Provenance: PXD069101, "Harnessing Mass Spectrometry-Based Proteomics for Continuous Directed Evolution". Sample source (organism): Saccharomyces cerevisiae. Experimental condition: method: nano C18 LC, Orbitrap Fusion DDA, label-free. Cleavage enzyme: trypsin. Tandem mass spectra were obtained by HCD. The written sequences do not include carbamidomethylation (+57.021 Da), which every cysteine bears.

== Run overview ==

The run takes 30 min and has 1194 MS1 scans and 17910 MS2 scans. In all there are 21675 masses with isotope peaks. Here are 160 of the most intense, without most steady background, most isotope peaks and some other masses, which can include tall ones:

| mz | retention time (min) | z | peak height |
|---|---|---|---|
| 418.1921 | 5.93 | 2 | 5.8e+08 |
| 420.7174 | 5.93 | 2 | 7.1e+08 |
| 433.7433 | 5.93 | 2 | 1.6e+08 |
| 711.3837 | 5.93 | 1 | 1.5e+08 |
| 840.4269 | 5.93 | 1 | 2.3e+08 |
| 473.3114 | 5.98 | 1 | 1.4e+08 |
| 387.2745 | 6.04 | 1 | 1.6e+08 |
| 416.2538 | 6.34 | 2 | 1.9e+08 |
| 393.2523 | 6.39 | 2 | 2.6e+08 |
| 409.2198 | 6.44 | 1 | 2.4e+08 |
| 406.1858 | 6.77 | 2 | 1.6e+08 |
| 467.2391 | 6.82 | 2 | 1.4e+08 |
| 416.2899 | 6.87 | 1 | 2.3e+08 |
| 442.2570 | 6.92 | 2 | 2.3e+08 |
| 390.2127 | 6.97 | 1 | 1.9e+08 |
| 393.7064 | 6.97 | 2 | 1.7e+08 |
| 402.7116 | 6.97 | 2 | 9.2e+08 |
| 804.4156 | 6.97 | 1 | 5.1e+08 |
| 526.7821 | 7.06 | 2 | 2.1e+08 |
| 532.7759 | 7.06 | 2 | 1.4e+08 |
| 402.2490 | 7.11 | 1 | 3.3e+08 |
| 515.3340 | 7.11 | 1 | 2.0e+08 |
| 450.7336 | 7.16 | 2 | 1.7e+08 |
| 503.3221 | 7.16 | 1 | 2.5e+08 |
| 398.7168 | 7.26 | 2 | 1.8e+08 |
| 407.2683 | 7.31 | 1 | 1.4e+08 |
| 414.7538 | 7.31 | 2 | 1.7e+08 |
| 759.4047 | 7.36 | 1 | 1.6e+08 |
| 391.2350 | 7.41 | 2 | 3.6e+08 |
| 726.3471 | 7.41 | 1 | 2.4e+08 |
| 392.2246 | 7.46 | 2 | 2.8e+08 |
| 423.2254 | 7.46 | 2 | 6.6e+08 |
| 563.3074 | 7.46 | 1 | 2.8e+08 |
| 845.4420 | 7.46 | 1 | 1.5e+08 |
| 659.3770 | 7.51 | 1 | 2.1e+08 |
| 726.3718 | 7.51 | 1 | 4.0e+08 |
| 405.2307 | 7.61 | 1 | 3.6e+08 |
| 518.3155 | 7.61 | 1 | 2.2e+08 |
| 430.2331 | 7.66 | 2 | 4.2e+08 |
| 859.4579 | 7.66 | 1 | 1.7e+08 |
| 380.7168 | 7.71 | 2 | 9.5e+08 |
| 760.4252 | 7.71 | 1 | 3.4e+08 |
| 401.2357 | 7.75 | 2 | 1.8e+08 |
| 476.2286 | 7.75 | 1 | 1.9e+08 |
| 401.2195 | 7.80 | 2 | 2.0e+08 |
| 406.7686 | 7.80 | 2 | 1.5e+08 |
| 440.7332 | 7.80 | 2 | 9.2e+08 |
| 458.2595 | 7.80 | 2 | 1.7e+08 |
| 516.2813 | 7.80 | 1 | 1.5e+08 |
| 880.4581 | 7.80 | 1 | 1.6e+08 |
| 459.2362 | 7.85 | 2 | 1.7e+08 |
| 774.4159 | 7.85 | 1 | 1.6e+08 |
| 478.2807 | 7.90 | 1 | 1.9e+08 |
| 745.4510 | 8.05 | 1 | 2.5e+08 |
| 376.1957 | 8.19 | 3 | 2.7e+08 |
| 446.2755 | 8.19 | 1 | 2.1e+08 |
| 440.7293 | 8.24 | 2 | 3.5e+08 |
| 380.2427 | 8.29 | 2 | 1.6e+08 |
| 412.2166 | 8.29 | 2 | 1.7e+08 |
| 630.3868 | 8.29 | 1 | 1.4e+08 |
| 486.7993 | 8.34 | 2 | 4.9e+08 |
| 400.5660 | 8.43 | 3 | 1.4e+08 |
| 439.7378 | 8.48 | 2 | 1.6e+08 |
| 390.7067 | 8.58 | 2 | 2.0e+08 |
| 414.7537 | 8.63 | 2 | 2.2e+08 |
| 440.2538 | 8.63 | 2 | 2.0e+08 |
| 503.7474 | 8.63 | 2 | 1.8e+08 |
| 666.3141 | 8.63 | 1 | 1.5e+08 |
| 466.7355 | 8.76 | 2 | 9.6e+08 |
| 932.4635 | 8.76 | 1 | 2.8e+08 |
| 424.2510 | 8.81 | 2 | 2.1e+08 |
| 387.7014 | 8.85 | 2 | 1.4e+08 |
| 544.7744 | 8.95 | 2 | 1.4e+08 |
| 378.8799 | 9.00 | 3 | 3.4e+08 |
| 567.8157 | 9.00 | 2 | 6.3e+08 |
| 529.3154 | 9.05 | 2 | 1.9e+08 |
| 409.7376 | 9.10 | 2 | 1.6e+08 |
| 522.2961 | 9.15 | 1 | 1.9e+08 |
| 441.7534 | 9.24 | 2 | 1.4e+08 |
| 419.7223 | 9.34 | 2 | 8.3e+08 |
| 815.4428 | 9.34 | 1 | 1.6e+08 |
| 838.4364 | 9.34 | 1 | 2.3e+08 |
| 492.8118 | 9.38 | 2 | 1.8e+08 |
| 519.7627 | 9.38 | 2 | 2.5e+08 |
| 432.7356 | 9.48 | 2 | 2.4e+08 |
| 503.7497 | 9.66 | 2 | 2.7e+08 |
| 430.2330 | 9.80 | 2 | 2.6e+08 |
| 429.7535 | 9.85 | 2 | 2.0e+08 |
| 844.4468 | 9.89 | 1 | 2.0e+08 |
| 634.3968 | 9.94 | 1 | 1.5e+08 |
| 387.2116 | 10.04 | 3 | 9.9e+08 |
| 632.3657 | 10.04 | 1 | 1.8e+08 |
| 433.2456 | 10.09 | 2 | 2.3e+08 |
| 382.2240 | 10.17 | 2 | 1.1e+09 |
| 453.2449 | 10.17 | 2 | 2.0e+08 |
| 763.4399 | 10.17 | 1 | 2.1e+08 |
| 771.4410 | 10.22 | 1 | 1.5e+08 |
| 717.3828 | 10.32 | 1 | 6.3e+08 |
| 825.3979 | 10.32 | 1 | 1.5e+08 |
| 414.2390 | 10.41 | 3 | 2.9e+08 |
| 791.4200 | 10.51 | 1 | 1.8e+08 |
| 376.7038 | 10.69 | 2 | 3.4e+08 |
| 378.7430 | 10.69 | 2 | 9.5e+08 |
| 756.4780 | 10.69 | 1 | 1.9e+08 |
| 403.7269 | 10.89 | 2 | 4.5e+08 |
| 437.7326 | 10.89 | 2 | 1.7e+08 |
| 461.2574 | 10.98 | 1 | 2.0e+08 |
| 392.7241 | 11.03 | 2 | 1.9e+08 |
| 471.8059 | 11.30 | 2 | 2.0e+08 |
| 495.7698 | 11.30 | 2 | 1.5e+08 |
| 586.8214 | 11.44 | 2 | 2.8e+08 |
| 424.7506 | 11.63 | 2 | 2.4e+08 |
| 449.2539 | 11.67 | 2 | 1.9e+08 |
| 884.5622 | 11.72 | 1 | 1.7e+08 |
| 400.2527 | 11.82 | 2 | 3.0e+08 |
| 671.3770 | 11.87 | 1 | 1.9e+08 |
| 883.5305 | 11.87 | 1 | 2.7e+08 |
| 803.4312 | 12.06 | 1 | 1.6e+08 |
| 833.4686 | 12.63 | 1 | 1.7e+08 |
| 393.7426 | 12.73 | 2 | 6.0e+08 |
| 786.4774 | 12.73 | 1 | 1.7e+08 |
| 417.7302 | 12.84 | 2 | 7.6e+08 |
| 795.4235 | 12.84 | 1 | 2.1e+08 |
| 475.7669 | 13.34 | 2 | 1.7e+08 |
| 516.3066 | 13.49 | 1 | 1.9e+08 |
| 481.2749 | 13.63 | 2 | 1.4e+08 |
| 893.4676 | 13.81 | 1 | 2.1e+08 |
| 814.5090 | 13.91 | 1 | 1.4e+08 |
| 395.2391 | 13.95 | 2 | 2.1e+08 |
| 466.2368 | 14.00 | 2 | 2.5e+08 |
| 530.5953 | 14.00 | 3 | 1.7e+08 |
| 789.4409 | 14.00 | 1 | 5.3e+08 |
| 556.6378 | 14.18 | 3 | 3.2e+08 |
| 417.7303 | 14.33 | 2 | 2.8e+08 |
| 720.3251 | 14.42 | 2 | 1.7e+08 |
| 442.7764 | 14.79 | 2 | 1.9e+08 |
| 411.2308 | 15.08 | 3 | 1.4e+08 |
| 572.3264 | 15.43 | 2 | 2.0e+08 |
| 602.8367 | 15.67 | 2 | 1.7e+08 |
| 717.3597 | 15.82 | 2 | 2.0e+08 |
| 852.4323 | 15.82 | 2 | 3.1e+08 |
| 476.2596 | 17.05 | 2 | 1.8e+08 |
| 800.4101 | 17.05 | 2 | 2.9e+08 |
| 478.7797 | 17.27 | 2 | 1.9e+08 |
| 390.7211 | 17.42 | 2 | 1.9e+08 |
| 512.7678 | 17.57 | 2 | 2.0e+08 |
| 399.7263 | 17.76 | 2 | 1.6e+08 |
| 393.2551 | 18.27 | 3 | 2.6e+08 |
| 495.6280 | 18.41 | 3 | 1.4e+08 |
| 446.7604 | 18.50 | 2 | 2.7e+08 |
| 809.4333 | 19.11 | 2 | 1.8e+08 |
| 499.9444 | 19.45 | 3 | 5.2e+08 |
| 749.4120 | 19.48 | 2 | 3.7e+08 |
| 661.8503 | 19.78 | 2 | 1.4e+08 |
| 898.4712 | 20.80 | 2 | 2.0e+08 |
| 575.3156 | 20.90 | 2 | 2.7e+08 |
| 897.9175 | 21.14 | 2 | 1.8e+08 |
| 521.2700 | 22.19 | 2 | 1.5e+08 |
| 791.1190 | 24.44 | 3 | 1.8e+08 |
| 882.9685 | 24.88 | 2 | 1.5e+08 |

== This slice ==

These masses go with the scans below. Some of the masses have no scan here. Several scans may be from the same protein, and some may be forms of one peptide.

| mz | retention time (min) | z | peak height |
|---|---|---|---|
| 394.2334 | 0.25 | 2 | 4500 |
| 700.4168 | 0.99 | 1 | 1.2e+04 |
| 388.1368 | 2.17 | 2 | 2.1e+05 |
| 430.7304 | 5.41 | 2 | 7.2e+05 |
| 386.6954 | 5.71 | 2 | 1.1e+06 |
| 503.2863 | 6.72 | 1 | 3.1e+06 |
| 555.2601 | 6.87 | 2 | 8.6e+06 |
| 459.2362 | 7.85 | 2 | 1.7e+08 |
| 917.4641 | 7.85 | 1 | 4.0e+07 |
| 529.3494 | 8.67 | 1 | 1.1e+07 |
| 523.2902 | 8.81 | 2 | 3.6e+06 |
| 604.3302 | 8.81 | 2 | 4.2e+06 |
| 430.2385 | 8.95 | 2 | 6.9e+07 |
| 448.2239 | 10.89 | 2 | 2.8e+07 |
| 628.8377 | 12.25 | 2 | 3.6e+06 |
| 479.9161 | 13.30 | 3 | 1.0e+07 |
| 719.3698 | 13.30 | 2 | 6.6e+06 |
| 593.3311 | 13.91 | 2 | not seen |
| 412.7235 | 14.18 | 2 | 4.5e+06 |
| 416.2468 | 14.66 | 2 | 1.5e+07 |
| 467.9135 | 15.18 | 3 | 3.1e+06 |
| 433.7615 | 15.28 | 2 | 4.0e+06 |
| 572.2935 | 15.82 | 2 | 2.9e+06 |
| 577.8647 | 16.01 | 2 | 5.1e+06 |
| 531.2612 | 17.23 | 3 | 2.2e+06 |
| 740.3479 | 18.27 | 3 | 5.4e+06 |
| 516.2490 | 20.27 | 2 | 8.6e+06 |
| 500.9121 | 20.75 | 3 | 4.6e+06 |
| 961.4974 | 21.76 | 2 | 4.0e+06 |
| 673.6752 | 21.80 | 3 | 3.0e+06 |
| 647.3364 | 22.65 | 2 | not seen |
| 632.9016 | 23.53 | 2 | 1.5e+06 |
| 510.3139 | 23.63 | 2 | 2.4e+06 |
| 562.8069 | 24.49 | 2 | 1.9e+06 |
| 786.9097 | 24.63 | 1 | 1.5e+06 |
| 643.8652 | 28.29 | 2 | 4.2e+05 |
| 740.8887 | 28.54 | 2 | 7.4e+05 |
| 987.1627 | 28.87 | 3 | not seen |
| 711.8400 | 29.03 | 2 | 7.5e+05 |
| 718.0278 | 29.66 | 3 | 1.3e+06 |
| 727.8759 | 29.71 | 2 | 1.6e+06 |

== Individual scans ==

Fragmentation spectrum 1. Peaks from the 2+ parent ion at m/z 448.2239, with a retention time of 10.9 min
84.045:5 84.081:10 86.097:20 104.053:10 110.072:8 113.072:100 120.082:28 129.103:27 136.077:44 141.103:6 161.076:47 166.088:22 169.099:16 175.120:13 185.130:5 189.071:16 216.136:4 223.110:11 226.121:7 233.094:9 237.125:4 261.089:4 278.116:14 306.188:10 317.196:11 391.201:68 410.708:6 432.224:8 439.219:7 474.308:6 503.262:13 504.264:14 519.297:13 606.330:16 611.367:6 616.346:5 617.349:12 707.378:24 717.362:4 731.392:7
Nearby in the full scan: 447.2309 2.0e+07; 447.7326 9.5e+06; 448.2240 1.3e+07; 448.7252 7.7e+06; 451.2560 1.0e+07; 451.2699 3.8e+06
Top hit: GMTSKPAGF (prob. 0.99)
Source protein: Small ribosomal subunit protein uS19 (RPS15, Q01855)
Assigned peaks:
166.088  y1
223.110  y2
391.201  y4
519.297  y5
606.330  y6
707.378  y7
189.071  b2
410.708  y8-18^2+
161.076  a2
439.219  precursor-18^2+
141.103  int PA-28
169.099  int PA
216.136  int SK
226.121  int PAG
84.081  Imm-K-17
104.053  Imm-M
120.082  Imm-F

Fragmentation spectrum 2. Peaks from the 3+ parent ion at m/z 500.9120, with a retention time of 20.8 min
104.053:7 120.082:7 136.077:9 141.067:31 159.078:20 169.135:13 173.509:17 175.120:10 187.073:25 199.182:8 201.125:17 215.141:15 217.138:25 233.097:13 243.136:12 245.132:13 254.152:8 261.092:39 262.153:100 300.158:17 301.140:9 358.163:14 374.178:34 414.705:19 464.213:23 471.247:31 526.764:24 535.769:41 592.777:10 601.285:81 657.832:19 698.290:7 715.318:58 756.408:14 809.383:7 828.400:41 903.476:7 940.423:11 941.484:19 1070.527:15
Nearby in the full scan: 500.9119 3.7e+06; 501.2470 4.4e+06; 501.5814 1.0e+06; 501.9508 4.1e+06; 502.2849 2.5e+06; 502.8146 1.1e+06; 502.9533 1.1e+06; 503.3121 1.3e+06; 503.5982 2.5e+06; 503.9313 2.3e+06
Top hit: ADIMELLNHSDSR (prob. 0.99)
Source protein: V-type proton ATPase subunit H (VMA13, P41807)
Assigned peaks:
175.120  y1
262.153  y2
464.213  y4
301.140  y5^2+
715.318  y6
358.163  y6^2+
828.400  y7
414.705  y7^2+
941.484  y8
471.247  y8^2+
1070.527  y9
535.769  y9^2+
601.285  y10^2+
657.832  y11^2+
187.073  b2
300.158  b3
698.290  y6-17
526.764  y9-18^2+
592.777  y10-17^2+
159.078  a2
215.141  int EL-28
217.138  int IM-28
233.097  int ME-28
243.136  int EL
245.132  int IM
261.092  int ME
374.178  int IME
104.053  Imm-M

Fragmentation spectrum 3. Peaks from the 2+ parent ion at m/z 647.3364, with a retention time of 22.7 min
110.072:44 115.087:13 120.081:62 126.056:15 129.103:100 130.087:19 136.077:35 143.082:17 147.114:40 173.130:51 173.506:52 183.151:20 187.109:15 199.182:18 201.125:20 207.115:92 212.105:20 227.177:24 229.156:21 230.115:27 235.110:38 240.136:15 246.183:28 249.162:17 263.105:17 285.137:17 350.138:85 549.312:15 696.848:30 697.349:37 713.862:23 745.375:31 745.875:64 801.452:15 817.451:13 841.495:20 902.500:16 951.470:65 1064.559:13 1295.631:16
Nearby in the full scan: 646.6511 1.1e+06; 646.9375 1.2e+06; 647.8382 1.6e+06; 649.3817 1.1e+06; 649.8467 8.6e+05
Top hit: AASLGDMVMATVK (prob. 0.99)
Source protein: Large ribosomal subunit protein uL14A (RPL23A, P0CX41)
Assigned peaks:
147.114  y1
246.183  y2
549.312  y5
951.470  y9
1064.559  y10
143.082  b2
230.115  b3
129.103  y1-18
130.087  y1-17
229.156  y2-17
212.105  b3-18
115.087  a2

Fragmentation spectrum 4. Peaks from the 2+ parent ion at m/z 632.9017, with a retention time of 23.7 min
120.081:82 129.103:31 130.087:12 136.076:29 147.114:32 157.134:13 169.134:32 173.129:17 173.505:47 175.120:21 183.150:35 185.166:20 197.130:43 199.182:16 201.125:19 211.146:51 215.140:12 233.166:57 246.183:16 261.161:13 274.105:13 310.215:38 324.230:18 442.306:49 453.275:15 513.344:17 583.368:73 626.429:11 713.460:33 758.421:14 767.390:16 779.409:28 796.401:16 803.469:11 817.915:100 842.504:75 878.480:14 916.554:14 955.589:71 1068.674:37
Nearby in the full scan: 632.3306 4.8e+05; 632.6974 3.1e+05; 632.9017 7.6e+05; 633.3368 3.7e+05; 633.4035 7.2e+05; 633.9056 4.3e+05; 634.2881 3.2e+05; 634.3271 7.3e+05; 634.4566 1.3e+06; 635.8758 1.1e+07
Top hit: VPLIESLAPVVK (prob. 0.99)
Source protein: Importin beta SMX1 (SXM1, Q04175)
Assigned peaks:
147.114  y1
246.183  y2
442.306  y4
513.344  y5
626.429  y6
713.460  y7
842.504  y8
955.589  y9
1068.674  y10
583.368  y11^2+
197.130  b2
310.215  b3
129.103  y1-18
130.087  y1-17
169.134  a2
173.129  int SL-28
183.150  int PL-28
201.125  int SL
211.146  int PL
324.230  int PLI
453.275  int PLIE

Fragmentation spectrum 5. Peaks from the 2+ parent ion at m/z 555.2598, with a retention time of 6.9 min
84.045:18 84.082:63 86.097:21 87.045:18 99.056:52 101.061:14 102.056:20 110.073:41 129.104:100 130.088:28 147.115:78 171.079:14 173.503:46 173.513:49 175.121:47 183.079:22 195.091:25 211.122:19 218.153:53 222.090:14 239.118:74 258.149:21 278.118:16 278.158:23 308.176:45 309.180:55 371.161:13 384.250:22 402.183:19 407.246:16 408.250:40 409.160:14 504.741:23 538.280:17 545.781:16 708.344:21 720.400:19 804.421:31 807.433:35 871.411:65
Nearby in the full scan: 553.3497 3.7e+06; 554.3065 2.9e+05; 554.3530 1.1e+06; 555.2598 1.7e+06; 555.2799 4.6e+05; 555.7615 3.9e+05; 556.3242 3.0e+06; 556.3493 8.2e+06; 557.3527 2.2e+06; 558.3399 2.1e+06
Top hit: THYMSGGTQK (prob. 0.90)
Source protein: Pyruvate dehydrogenase E1 component subunit beta, mitochondrial (PDB1, P32473)
Assigned peaks:
147.115  y1
708.344  y7
871.411  y8
504.741  y9^2+
239.118  b2
402.183  b3
129.104  y1-18
130.088  y1-17
258.149  y2-17
211.122  a2
84.045  Imm-Q-17
84.082  Imm-K-17
110.073  Imm-H

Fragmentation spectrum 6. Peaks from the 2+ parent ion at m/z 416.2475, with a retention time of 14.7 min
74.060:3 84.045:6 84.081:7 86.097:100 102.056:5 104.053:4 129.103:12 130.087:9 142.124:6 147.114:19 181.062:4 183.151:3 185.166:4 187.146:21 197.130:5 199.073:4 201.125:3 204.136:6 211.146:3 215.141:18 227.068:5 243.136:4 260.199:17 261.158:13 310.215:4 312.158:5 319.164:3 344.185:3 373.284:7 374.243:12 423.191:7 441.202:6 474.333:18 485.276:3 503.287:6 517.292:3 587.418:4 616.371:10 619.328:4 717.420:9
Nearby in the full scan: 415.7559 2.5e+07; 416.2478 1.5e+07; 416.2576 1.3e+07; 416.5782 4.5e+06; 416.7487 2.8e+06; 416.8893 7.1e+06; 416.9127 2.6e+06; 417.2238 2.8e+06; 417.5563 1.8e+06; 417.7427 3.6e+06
Top hit: EDITLLK (prob. 0.99)
Source protein: ATP-dependent 6-phosphofructokinase subunit alpha (PFK1, P16861)
Assigned peaks:
147.114  y1
260.199  y2
373.284  y3
474.333  y4
587.418  y5
129.103  y1-18
130.087  y1-17
227.068  b2-18
441.202  b4-18
102.056  a1
187.146  int IT-28
197.130  int IT-18
215.141  int IT
74.060  Imm-T
84.045  Imm-E-18
84.081  Imm-K-17
86.097  Imm-L/I

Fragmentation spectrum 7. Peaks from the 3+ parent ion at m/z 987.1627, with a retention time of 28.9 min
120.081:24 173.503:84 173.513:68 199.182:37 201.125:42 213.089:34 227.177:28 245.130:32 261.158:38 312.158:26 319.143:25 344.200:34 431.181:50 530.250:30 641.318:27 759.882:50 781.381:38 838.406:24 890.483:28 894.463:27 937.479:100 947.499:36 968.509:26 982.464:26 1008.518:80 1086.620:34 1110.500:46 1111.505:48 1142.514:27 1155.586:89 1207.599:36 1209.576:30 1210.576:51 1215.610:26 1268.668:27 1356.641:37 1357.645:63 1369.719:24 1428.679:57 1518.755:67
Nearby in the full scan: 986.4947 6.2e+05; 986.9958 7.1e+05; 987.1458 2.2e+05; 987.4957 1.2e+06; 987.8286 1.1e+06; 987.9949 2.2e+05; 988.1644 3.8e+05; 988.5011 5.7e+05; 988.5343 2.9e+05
Top hit: DLSDVPLSDLDGTIPDVSTESGQLMINK (prob. 0.60)
Source protein: Alpha-1,2-mannosyltransferase MNN2 (MNN2, P38069), if the peptide is right
Assigned peaks:
261.158  y2
890.483  y8
1207.599  y11
1518.755  y14
759.882  y14^2+
1215.610  y23^2+
431.181  b4
530.250  b5
1209.576  b12-18
201.125  a2
312.158  int DVP
641.318  int PLSDLD

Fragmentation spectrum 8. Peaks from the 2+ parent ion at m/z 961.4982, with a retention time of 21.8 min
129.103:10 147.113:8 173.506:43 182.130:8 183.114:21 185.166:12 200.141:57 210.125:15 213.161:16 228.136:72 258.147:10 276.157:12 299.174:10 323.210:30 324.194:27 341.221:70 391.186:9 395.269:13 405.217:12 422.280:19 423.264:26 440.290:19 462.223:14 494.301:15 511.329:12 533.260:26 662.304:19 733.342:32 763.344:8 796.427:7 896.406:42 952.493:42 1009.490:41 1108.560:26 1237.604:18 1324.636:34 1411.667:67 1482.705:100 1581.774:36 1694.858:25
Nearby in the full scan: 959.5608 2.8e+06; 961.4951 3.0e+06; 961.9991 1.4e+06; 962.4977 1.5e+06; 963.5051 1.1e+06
Top hit: QVLVASSEVLYAEAADEK (prob. 0.99)
Source protein: Peptidyl-prolyl cis-trans isomerase CPR6 (CPR6, P53691)
Assigned peaks:
147.113  y1
276.157  y2
391.186  y3
462.223  y4
533.260  y5
662.304  y6
733.342  y7
896.406  y8
1009.490  y9
1108.560  y10
1237.604  y11
1324.636  y12
1411.667  y13
1482.705  y14
1581.774  y15
1694.858  y16
228.136  b2
341.221  b3
440.290  b4
511.329  b5
129.103  y1-18
258.147  y2-18
210.125  b2-18
323.210  b3-18
324.194  b3-17
422.280  b4-18
423.264  b4-17
494.301  b5-17
796.427  b8-18
200.141  a2
952.493  precursor-18^2+
185.166  int VL-28
213.161  int VL

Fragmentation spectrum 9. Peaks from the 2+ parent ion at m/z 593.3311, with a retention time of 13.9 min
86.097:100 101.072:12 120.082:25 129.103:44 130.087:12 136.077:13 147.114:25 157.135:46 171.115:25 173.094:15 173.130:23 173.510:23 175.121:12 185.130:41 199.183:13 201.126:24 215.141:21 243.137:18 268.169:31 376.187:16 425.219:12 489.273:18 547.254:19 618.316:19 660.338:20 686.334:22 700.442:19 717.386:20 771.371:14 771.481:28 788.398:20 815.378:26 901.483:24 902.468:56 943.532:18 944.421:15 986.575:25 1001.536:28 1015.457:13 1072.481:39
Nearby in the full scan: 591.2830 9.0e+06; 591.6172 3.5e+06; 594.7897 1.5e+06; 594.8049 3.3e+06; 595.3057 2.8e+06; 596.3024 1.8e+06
Top hit: ALVGQVEINDK (prob. 0.90)
Source protein: 2-isopropylmalate synthase 2, mitochondrial (LEU9, Q12166)
Assigned peaks:
147.114  y1
376.187  y3
489.273  y4
618.316  y5
717.386  y6
902.468  y8
1001.536  y9
185.130  b2
129.103  y1-18
130.087  y1-17
157.135  a2
86.097  Imm-L/I
101.072  Imm-Q

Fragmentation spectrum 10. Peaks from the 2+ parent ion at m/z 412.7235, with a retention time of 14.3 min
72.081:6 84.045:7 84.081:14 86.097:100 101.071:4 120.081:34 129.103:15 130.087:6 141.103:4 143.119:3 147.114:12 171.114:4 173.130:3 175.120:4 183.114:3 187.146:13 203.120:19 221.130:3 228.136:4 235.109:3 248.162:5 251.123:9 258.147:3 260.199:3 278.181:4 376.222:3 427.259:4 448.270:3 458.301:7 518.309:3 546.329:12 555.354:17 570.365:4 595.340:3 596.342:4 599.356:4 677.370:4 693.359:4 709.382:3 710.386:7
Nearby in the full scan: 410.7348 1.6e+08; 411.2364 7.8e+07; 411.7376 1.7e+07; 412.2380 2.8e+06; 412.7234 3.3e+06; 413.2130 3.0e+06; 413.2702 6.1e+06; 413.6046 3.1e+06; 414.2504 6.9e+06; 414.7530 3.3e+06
Top hit: FMGLGATK (prob. 0.99)
Source protein: Homoaconitase, mitochondrial (LYS4, P49367)
Assigned peaks:
147.114  y1
248.162  y2
376.222  y4
546.329  y6
677.370  y7
129.103  y1-18
130.087  y1-17
251.123  a2
143.119  int GL-28
171.114  int GL
228.136  int GLG
84.081  Imm-K-17
86.097  Imm-L/I
120.081  Imm-F

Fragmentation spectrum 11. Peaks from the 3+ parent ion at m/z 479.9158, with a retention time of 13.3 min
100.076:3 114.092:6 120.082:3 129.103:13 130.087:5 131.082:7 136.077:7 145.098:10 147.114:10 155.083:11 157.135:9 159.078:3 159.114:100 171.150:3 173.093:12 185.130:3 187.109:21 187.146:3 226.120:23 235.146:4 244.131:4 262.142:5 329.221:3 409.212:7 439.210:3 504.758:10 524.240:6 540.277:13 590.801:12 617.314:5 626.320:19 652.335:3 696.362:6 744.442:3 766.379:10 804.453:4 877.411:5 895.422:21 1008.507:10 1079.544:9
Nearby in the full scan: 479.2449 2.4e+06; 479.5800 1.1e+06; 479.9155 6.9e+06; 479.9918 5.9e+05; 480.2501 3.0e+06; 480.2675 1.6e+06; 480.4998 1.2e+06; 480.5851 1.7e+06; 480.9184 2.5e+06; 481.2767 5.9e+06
Top hit: SVATAIENKDFDK (prob. 0.99)
Source protein: ATP-dependent 6-phosphofructokinase subunit alpha (PFK1, P16861)
Assigned peaks:
147.114  y1
262.142  y2
409.212  y3
524.240  y4
652.335  y5
766.379  y6
895.422  y7
1008.507  y8
504.758  y8^2+
1079.544  y9
540.277  y9^2+
590.801  y10^2+
626.320  y11^2+
187.109  b2
129.103  y1-18
130.087  y1-17
244.131  y2-18
877.411  y7-18
439.210  y7-18^2+
617.314  y11-18^2+
159.114  a2
145.098  int AT-28
155.083  int AT-18
157.135  int AI-28
173.093  int AT
185.130  int AI
120.082  Imm-F

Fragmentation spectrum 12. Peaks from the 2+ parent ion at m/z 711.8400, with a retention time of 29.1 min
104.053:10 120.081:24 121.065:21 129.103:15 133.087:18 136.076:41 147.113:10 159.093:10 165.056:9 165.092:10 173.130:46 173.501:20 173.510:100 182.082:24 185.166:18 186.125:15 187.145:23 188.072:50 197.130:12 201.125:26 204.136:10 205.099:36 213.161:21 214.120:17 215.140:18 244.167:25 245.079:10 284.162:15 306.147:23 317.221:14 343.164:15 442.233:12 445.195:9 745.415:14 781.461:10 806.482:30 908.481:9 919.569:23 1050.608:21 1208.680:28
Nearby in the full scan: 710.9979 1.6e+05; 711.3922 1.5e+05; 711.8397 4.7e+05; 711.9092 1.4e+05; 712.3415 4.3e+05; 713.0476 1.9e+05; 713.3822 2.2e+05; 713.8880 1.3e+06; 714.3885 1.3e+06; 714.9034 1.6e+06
Top hit: SIDELETEISTW (prob. 0.90)
Source protein: Protein BCP1 (BCP1, Q06338)
Assigned peaks:
205.099  y1
306.147  y2
201.125  b2
445.195  b4
173.130  a2
159.093  Imm-W

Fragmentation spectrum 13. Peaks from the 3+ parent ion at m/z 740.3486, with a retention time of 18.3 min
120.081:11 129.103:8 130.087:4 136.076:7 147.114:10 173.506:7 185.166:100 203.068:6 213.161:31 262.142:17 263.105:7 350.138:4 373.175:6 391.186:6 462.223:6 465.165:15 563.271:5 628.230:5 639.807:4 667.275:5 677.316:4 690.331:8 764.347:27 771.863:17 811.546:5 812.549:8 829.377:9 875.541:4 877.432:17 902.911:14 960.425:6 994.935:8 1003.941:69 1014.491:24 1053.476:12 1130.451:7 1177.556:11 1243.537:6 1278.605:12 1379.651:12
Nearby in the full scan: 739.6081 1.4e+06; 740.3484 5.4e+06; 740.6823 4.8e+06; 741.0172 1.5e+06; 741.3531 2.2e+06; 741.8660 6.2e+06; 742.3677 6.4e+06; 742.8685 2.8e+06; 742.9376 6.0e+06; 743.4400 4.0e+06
Top hit: IVSDFDYTTYHISNTAEDK (prob. 0.99)
Source protein: Actin-related protein 2/3 complex subunit 2 (ARC35, P53731)
Assigned peaks:
147.114  y1
262.142  y2
391.186  y3
462.223  y4
563.271  y5
764.347  y7
877.432  y8
1014.491  y9
1177.556  y10
1278.605  y11
639.807  y11^2+
1379.651  y12
690.331  y12^2+
829.377  y14^2+
902.911  y15^2+
960.425  y16^2+
1003.941  y17^2+
1053.476  y18^2+
213.161  b2
677.316  b6
771.863  b13^2+
129.103  y1-18
130.087  y1-17
373.175  y3-18
994.935  y17-18^2+
185.166  a2
203.068  int SD
263.105  int DF
350.138  int SDF
465.165  int SDFD
120.081  Imm-F
136.076  Imm-Y

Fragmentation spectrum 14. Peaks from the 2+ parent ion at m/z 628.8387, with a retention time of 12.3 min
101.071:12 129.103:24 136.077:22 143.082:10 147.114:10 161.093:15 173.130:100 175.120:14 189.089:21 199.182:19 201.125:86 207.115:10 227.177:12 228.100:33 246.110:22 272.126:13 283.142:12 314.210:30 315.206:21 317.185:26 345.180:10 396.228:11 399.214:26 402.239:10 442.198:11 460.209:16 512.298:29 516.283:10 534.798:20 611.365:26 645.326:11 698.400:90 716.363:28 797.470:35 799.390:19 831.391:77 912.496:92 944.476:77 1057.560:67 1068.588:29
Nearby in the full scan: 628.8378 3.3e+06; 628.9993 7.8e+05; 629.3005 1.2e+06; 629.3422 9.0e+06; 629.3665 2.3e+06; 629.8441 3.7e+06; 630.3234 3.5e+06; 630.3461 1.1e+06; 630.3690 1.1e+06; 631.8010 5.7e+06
Top hit: STGVDVSVISHR (prob. 0.99)
Source protein: Actin-related protein 3 (ARP3, P47117)
Assigned peaks:
175.120  y1
399.214  y3
512.298  y4
611.365  y5
698.400  y6
797.470  y7
912.496  y8
1068.588  y10
534.798  y10^2+
189.089  b2
246.110  b3
345.180  b4
460.209  b5
228.100  b3-18
442.198  b5-18
161.093  a2
317.185  a4
173.130  int IS-28
201.125  int IS
272.126  int GVD

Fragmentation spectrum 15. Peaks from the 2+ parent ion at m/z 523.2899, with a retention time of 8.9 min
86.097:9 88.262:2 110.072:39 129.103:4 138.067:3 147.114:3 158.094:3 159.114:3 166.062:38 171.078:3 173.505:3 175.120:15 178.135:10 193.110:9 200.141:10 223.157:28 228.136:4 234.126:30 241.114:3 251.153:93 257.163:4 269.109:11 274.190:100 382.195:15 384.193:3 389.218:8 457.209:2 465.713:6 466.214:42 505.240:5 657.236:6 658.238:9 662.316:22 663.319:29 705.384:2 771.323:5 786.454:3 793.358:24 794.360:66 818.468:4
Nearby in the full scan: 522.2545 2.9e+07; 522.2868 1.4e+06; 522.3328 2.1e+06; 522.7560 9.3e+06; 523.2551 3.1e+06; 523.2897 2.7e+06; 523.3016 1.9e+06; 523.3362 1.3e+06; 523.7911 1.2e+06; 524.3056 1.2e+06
Top hit: STAGGGGIGLQK (prob. 0.60)
Source protein: Urea amidolyase (DUR1,2, P32528), if the peptide is right
Assigned peaks:
147.114  y1
786.454  y9
129.103  y1-18
257.163  y2-18
171.078  b2-18
86.097  Imm-L/I

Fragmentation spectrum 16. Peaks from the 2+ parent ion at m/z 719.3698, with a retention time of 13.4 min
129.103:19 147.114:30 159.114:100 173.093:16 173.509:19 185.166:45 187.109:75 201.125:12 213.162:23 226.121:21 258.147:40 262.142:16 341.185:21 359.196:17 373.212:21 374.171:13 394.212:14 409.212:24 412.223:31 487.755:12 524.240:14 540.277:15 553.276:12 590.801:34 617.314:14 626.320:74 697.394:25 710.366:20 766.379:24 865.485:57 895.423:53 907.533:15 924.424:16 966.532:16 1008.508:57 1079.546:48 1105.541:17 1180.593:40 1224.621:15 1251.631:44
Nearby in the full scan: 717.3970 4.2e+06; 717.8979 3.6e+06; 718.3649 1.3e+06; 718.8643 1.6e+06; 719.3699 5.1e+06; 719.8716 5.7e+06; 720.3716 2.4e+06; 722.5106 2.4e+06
Same neutral mass as scan 11, in a different charge state and at about the same time. Recurring here: scan 11's y4, y6, y7, y8, y9, y9^2+, y10^2+ and y11^2+.
Top hit: SVATAIENKDFDK (prob. 0.99)
Source protein: ATP-dependent 6-phosphofructokinase subunit alpha (PFK1, P16861)
Assigned peaks:
147.114  y1
262.142  y2
409.212  y3
524.240  y4
766.379  y6
895.423  y7
1008.508  y8
1079.546  y9
540.277  y9^2+
1180.593  y10
590.801  y10^2+
1251.631  y11
626.320  y11^2+
187.109  b2
258.147  b3
359.196  b4
129.103  y1-18
617.314  y11-18^2+
341.185  b4-18
412.223  b5-18
159.114  a2
710.366  precursor-18^2+
173.093  int AT

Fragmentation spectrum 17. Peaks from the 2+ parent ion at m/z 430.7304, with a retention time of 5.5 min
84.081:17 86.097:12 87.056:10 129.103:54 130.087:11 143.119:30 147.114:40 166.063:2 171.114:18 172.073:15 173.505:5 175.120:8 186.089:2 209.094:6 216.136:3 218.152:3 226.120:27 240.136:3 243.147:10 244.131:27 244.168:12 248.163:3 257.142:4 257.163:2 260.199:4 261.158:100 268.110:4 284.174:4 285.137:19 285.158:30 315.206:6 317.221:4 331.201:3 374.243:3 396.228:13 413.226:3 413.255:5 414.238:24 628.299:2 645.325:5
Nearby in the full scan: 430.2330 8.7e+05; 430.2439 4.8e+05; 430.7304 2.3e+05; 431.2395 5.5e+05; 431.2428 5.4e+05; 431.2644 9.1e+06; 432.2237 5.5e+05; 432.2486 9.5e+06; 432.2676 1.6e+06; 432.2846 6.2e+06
Top hit: SKQDASPK (prob. 0.60)
Source protein: Large ribosomal subunit protein eL8A (RPL8A, P17076) (or a close relative), if the peptide is right
Assigned peaks:
147.114  y1
244.168  y2
331.201  y3
645.325  y6
216.136  b2
129.103  y1-18
130.087  y1-17
628.299  y6-17
84.081  Imm-K-17

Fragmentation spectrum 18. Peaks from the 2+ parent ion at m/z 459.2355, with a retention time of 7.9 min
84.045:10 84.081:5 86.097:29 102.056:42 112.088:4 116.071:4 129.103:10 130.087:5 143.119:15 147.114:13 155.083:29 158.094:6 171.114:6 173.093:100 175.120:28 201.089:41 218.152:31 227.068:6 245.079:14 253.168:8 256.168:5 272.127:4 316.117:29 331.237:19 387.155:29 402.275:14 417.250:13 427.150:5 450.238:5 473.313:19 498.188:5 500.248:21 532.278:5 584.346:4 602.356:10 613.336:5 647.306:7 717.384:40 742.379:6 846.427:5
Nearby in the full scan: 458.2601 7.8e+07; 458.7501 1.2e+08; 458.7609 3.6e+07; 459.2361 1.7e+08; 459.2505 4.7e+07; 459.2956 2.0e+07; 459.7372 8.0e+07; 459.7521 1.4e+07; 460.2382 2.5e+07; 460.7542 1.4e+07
Top hit: AEDEAALAK (prob. 0.99)
Source protein: Large ribosomal subunit protein eL8A (RPL8A, P17076) (or a close relative)
Assigned peaks:
147.114  y1
218.152  y2
331.237  y3
402.275  y4
473.313  y5
602.356  y6
717.384  y7
846.427  y8
201.089  b2
316.117  b3
129.103  y1-18
130.087  y1-17
584.346  y6-18
427.150  b4-18
498.188  b5-18
173.093  a2
227.068  int ED-18
245.079  int ED
256.168  int AAL
272.127  int EAA
387.155  int DEAA
84.045  Imm-E-18
84.081  Imm-K-17
86.097  Imm-L/I
102.056  Imm-E

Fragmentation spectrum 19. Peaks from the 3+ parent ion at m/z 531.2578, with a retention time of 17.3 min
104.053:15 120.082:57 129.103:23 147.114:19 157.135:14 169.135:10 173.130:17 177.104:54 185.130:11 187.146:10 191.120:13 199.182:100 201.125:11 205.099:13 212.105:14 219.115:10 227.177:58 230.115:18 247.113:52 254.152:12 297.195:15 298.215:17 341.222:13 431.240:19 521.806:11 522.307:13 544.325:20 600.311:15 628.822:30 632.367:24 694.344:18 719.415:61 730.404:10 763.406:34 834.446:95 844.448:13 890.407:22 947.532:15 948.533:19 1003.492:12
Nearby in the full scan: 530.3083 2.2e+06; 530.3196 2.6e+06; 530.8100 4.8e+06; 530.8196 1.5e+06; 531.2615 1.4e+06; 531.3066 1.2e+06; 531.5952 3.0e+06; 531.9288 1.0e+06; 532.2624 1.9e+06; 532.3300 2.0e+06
Top hit: GFMGPVIHEQSFDK (prob. 0.80)
Source protein: Delta-1-pyrroline-5-carboxylate dehydrogenase, mitochondrial (PUT2, P07275), if the peptide is right
Assigned peaks:
147.114  y1
890.407  y7
1003.492  y8
600.311  y10^2+
628.822  y11^2+
694.344  y12^2+
205.099  b2
129.103  y1-18
177.104  a2
254.152  int GPV
104.053  Imm-M
120.082  Imm-F

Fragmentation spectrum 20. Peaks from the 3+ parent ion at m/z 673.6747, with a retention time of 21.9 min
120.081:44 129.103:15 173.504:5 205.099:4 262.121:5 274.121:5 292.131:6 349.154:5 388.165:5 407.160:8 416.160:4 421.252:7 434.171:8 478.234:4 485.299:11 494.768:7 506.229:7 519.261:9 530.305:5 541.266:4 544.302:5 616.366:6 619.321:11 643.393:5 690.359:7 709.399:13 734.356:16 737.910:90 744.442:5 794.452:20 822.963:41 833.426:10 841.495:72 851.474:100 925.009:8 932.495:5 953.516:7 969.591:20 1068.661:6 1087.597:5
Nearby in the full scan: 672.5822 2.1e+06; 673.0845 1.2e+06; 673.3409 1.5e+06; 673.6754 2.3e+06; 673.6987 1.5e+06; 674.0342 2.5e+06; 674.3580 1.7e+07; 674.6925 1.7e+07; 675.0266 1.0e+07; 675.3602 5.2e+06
Top hit: unknown

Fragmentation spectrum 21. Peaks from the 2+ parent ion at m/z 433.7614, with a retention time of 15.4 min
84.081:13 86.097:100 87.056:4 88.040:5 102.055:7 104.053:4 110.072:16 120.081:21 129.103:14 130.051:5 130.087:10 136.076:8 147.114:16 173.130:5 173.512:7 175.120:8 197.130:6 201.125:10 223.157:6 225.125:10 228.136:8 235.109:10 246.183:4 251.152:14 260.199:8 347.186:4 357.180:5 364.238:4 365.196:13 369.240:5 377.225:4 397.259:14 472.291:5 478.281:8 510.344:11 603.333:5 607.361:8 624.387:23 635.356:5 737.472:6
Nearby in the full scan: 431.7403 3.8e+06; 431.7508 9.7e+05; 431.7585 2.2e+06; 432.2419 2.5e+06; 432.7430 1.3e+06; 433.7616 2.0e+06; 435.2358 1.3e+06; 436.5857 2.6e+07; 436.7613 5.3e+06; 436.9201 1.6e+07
Top hit: (+42.01)-SLNIHIK (prob. 0.99)
Source protein: Ubiquitin domain-containing protein DSK2 (DSK2, P48510)
Assigned peaks:
147.114  y1
260.199  y2
397.259  y3
510.344  y4
624.387  y5
737.472  y6
369.240  y6^2+
130.051  b1
357.180  b3
129.103  y1-18
130.087  y1-17
607.361  y5-17
225.125  b2-18
102.055  a1
223.157  int IH-28
228.136  int LN
251.152  int IH
364.238  int IHI
365.196  int NIH
478.281  int LNIH
84.081  Imm-K-17
86.097  Imm-L/I
87.056  Imm-N
110.072  Imm-H

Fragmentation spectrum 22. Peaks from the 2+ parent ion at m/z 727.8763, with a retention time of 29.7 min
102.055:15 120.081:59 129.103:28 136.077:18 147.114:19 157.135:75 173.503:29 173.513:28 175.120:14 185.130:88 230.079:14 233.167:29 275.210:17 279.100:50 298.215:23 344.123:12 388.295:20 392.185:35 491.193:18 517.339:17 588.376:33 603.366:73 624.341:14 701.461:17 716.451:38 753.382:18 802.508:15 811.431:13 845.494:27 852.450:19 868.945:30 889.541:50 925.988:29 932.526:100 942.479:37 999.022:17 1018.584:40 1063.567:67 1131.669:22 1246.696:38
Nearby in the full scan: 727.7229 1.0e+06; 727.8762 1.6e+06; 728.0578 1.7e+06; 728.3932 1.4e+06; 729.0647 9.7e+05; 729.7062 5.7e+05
Top hit: YDIMSELPAFIR (prob. 0.99)
Source protein: Uncharacterized SVF1-like protein YLR225C (YLR225C, Q05948)
Assigned peaks:
175.120  y1
603.366  y5
716.451  y6
845.494  y7
932.526  y8
1063.567  y9
279.100  b2
392.185  b3
102.055  Imm-E
120.081  Imm-F
136.077  Imm-Y

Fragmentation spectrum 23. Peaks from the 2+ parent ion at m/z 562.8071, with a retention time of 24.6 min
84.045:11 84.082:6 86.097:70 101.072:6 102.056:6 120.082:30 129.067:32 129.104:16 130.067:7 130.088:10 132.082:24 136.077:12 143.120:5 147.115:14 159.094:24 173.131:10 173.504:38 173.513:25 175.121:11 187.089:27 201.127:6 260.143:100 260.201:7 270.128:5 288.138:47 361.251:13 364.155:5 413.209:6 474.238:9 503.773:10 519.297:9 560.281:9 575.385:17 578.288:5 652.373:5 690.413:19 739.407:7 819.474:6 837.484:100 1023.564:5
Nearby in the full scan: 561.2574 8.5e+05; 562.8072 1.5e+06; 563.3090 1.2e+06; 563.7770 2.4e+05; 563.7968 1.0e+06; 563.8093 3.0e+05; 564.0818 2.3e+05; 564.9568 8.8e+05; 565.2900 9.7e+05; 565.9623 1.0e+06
Top hit: TWFDTLTIK (prob. 0.99)
Source protein: Glycine dehydrogenase (decarboxylating), mitochondrial (GCV2, P49095)
Assigned peaks:
147.115  y1
260.201  y2
361.251  y3
575.385  y5
690.413  y6
837.484  y7
1023.564  y8
288.138  b2
129.104  y1-18
130.088  y1-17
819.474  y7-18
503.773  y8-17^2+
270.128  b2-18
260.143  a2
364.155  int FDT
84.082  Imm-K-17
86.097  Imm-L/I
120.082  Imm-F
159.094  Imm-W

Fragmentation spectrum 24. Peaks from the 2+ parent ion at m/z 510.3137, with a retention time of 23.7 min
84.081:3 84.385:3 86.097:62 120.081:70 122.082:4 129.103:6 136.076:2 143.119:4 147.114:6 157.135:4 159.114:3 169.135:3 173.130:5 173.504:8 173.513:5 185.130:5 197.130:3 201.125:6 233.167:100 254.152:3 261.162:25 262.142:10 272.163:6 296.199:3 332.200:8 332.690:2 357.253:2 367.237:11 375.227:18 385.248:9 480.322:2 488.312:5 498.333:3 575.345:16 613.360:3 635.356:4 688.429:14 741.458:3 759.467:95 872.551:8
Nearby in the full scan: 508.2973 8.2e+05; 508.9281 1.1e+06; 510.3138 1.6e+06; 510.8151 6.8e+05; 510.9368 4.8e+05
Top hit: FIALSILDK (prob. 0.99)
Source protein: Exportin-1 (CRM1, P30822)
Assigned peaks:
147.114  y1
262.142  y2
375.227  y3
488.312  y4
575.345  y5
688.429  y6
759.467  y7
872.551  y8
261.162  b2
332.200  b3
129.103  y1-18
741.458  y7-18
233.167  a2
157.135  int IA-28
173.130  int LS-28
185.130  int IA
201.125  int LS
254.152  int ALS-18
272.163  int ALS
385.248  int IALS
84.081  Imm-K-17
86.097  Imm-L/I
120.081  Imm-F

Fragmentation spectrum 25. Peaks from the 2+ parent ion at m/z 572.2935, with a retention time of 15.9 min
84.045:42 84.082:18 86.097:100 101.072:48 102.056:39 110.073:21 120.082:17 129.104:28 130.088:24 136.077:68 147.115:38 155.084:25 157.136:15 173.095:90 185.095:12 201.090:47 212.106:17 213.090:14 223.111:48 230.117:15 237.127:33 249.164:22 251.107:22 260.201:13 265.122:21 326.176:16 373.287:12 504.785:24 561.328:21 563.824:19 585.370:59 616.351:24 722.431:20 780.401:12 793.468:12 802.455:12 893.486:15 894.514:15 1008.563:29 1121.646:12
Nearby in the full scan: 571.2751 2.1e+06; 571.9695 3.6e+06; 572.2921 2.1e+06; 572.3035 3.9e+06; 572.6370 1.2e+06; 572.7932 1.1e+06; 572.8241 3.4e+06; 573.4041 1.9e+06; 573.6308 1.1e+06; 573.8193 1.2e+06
Top hit: SYLQDNYLK (prob. 0.40); AIVFYETDGK as its M+1 isotope (prob. 0.10)
Assigned peaks for the first candidate:
147.115  y1
260.201  y2
780.401  y6
893.486  y7
251.107  b2
129.104  y1-18
130.088  y1-17
223.111  a2
84.045  Imm-Q-17
84.082  Imm-K-17
86.097  Imm-L/I
101.072  Imm-Q
136.077  Imm-Y

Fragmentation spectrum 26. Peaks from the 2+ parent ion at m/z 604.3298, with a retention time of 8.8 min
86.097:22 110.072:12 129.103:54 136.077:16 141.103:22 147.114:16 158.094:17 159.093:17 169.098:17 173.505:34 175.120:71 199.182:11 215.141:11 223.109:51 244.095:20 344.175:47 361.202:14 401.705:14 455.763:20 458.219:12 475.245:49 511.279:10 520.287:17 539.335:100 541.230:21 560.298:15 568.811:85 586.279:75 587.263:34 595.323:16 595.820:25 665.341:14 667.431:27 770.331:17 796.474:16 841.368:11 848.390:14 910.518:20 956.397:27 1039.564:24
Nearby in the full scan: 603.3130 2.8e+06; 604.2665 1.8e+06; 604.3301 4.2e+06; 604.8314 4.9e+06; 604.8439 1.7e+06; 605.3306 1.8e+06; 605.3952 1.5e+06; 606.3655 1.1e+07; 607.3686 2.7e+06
Top hit: APENEKPAPVR (prob. 0.99)
Source protein: Small ribosomal subunit protein uS19 (RPS15, Q01855)
Assigned peaks:
175.120  y1
539.335  y5
667.431  y6
796.474  y7
910.518  y8
455.763  y8^2+
1039.564  y9
520.287  y9^2+
568.811  y10^2+
169.098  b2
541.230  b5
158.094  y1-17
511.279  y9-18^2+
560.298  y10-17^2+
141.103  a2
595.323  precursor-18^2+
595.820  precursor-17^2+
244.095  int EN

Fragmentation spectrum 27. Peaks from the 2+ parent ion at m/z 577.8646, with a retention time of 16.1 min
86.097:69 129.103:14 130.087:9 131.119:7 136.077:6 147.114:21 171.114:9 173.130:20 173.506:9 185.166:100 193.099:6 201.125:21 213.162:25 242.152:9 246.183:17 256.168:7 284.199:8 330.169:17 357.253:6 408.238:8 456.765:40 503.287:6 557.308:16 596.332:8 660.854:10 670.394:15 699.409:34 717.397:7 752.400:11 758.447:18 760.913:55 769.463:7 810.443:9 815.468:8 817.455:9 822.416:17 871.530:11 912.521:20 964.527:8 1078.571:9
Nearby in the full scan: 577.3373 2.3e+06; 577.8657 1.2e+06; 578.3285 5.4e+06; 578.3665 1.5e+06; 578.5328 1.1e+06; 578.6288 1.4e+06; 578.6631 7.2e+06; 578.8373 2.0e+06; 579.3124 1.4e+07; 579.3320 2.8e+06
Top hit: VAIITAQTPLK (prob. 0.99)
Source protein: General amino-acid permease GAP1 (GAP1, P19145)
Assigned peaks:
147.114  y1
357.253  y3
758.447  y7
871.530  y8
171.114  b2
284.199  b3
129.103  y1-18
130.087  y1-17
86.097  Imm-L/I

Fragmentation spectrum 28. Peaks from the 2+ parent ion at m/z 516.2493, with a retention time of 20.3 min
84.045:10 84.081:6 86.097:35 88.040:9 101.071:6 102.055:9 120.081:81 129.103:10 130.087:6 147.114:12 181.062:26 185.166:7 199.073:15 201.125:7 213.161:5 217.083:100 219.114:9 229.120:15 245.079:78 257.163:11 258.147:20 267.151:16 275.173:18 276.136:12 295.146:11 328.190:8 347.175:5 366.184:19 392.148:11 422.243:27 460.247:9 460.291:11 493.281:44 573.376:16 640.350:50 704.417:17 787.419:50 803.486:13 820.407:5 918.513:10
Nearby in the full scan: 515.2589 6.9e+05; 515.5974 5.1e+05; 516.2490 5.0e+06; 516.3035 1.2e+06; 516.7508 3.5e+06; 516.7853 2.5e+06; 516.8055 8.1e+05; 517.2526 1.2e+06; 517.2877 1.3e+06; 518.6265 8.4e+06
Top hit: DEFFAFQK (prob. 0.99)
Source protein: Tryptophan synthase (TRP5, P00931)
Assigned peaks:
147.114  y1
275.173  y2
422.243  y3
493.281  y4
640.350  y5
787.419  y6
245.079  b2
392.148  b3
129.103  y1-18
130.087  y1-17
257.163  y2-18
258.147  y2-17
88.040  a1
217.083  a2
219.114  int FA
267.151  int FF-28
276.136  int FQ
295.146  int FF
347.175  int AFQ
366.184  int FFA
84.045  Imm-E-18
84.081  Imm-K-17
101.071  Imm-Q
102.055  Imm-E
120.081  Imm-F

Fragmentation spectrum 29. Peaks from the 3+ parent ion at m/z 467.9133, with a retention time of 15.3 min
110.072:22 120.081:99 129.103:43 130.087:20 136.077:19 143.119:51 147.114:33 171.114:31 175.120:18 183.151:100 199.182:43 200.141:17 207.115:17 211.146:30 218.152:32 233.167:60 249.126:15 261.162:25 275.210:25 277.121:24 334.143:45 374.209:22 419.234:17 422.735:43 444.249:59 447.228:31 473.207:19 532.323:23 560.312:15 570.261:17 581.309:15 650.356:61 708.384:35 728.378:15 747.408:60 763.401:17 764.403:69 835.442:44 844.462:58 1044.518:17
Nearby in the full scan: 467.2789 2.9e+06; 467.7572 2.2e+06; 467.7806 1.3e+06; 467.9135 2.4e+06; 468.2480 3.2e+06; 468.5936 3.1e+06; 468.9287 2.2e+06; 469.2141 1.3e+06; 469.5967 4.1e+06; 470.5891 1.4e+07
Top hit: PIFSTQFHPEAK (prob. 0.99)
Source protein: Carbamoyl phosphate synthase arginine-specific small chain (CPA1, P07258)
Assigned peaks:
147.114  y1
218.152  y2
444.249  y4
581.309  y5
728.378  y6
1044.518  y9
211.146  b2
129.103  y1-18
130.087  y1-17
200.141  y2-18
183.151  a2
110.072  Imm-H
120.081  Imm-F

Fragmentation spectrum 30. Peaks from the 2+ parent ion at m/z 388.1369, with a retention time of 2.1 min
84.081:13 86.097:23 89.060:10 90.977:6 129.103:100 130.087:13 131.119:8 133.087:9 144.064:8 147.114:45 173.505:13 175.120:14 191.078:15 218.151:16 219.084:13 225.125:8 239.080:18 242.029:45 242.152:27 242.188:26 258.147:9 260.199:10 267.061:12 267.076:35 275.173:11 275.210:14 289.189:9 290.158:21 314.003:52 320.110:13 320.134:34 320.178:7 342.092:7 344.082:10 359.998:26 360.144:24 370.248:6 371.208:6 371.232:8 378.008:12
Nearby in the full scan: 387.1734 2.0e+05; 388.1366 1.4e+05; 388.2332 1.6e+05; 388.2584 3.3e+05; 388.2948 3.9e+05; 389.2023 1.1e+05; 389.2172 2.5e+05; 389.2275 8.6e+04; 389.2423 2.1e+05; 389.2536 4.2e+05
Top hit: unknown

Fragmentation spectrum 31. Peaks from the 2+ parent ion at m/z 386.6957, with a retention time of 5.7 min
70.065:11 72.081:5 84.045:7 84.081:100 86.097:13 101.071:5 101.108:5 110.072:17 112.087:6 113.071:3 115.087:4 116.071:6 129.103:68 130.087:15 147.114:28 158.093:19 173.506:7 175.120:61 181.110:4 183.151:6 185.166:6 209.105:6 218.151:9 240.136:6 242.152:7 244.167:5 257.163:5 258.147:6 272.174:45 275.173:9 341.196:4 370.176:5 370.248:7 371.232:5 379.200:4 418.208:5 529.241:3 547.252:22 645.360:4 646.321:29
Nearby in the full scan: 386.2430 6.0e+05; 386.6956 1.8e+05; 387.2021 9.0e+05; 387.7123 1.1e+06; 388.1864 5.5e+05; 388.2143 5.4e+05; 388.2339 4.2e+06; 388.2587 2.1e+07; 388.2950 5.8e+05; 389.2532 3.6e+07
Top hit: HAMTNAK (prob. 0.98)
Source protein: ATP synthase subunit d, mitochondrial (ATP7, P30902)
Assigned peaks:
147.114  y1
218.151  y2
209.105  b2
129.103  y1-18
130.087  y1-17
547.252  y5-17
181.110  a2
84.081  Imm-K-17
101.108  Imm-K
110.072  Imm-H

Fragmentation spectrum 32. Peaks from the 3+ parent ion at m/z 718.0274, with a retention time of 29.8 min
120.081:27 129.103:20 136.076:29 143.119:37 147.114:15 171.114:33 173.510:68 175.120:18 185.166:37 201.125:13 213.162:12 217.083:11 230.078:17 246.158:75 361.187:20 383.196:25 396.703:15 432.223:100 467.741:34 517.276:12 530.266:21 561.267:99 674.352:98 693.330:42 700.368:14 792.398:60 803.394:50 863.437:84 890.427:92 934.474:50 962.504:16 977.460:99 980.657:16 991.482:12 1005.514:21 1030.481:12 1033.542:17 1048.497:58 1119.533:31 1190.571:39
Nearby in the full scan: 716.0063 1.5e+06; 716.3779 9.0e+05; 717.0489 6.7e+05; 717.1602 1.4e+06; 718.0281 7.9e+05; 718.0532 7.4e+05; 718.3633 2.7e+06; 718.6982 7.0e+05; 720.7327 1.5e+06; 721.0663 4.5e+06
Top hit: VAPGVEFYVAAASSEIEADAR (prob. 0.99)
Source protein: Homoaconitase, mitochondrial (LYS4, P49367)
Assigned peaks:
175.120  y1
246.158  y2
361.187  y3
432.223  y4
561.267  y5
674.352  y6
803.394  y7
890.427  y8
977.460  y9
1048.497  y10
1119.533  y11
1190.571  y12
991.482  y19^2+
171.114  b2
700.368  b7
863.437  b8
962.504  b9
1033.542  b10
1030.481  y10-18
143.119  a2
217.083  int SE
383.196  int PGVE
530.266  int PGVEF
693.330  int PGVEFY
120.081  Imm-F
136.076  Imm-Y

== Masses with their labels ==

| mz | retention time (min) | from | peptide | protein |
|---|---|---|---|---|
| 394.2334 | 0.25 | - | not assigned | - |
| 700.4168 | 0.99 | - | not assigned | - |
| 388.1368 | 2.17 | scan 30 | not assigned | - |
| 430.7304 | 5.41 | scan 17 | SKQDASPK (uncertain) | RPL8A (or a close relative), if the peptide is right |
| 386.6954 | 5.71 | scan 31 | HAMTNAK | ATP7 |
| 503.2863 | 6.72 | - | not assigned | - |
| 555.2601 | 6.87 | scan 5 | THYMSGGTQK | PDB1 |
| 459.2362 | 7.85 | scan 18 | AEDEAALAK | RPL8A (or a close relative) |
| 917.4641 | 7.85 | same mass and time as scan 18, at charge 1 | AEDEAALAK | RPL8A (or a close relative) |
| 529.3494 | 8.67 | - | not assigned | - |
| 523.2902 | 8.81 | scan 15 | STAGGGGIGLQK (uncertain) | DUR1,2, if the peptide is right |
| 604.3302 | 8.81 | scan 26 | APENEKPAPVR | RPS15 |
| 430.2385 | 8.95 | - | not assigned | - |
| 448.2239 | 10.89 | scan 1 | GMTSKPAGF | RPS15 |
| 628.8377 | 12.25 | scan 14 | STGVDVSVISHR | ARP3 |
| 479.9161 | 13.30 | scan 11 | SVATAIENKDFDK | PFK1 |
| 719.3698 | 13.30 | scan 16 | SVATAIENKDFDK | PFK1 |
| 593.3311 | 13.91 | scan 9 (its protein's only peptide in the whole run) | ALVGQVEINDK | LEU9 (rests on one peptide) |
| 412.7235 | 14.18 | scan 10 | FMGLGATK | LYS4 |
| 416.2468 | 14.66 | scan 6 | EDITLLK | PFK1 |
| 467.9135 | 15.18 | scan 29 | PIFSTQFHPEAK | CPA1 |
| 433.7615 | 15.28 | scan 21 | (+42.01)-SLNIHIK | DSK2 |
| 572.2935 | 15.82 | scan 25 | SYLQDNYLK (only a guess) | - |
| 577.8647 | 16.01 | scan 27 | VAIITAQTPLK | GAP1 |
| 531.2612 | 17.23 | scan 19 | GFMGPVIHEQSFDK (uncertain) | PUT2, if the peptide is right |
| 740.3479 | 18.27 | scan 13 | IVSDFDYTTYHISNTAEDK | ARC35 |
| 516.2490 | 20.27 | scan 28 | DEFFAFQK | TRP5 |
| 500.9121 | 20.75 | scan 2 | ADIMELLNHSDSR | VMA13 |
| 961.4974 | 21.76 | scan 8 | QVLVASSEVLYAEAADEK | CPR6 |
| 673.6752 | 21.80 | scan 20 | not assigned | - |
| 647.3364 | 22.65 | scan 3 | AASLGDMVMATVK | RPL23A |
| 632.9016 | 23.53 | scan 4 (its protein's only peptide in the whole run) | VPLIESLAPVVK | SXM1 (rests on one peptide) |
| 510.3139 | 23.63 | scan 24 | FIALSILDK | CRM1 |
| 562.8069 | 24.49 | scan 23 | TWFDTLTIK | GCV2 |
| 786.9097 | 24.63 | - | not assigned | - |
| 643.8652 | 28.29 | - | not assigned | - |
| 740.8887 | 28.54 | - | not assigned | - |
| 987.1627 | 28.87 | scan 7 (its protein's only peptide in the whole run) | DLSDVPLSDLDGTIPDVSTESGQLMINK (uncertain) | MNN2, if the peptide is right (rests on one peptide) |
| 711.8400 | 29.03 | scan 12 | SIDELETEISTW | BCP1 |
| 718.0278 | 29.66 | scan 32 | VAPGVEFYVAAASSEIEADAR | LYS4 |
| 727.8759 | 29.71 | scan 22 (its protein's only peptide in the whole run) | YDIMSELPAFIR | YLR225C (rests on one peptide) |

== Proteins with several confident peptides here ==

- Scans 1 and 26: 2 peptides of Small ribosomal subunit protein uS19 (RPS15, Q01855). These scans cover residues 48-56 and 67-77 of its 142 residues.
- Scans 6, 11 and 16: 2 peptides of ATP-dependent 6-phosphofructokinase subunit alpha (PFK1, P16861). These scans cover residues 547-559 and 801-807 of its 987 residues.
- Scans 10 and 32: 2 peptides of Homoaconitase, mitochondrial (LYS4, P49367). These scans cover residues 67-74 and 367-387 of its 693 residues.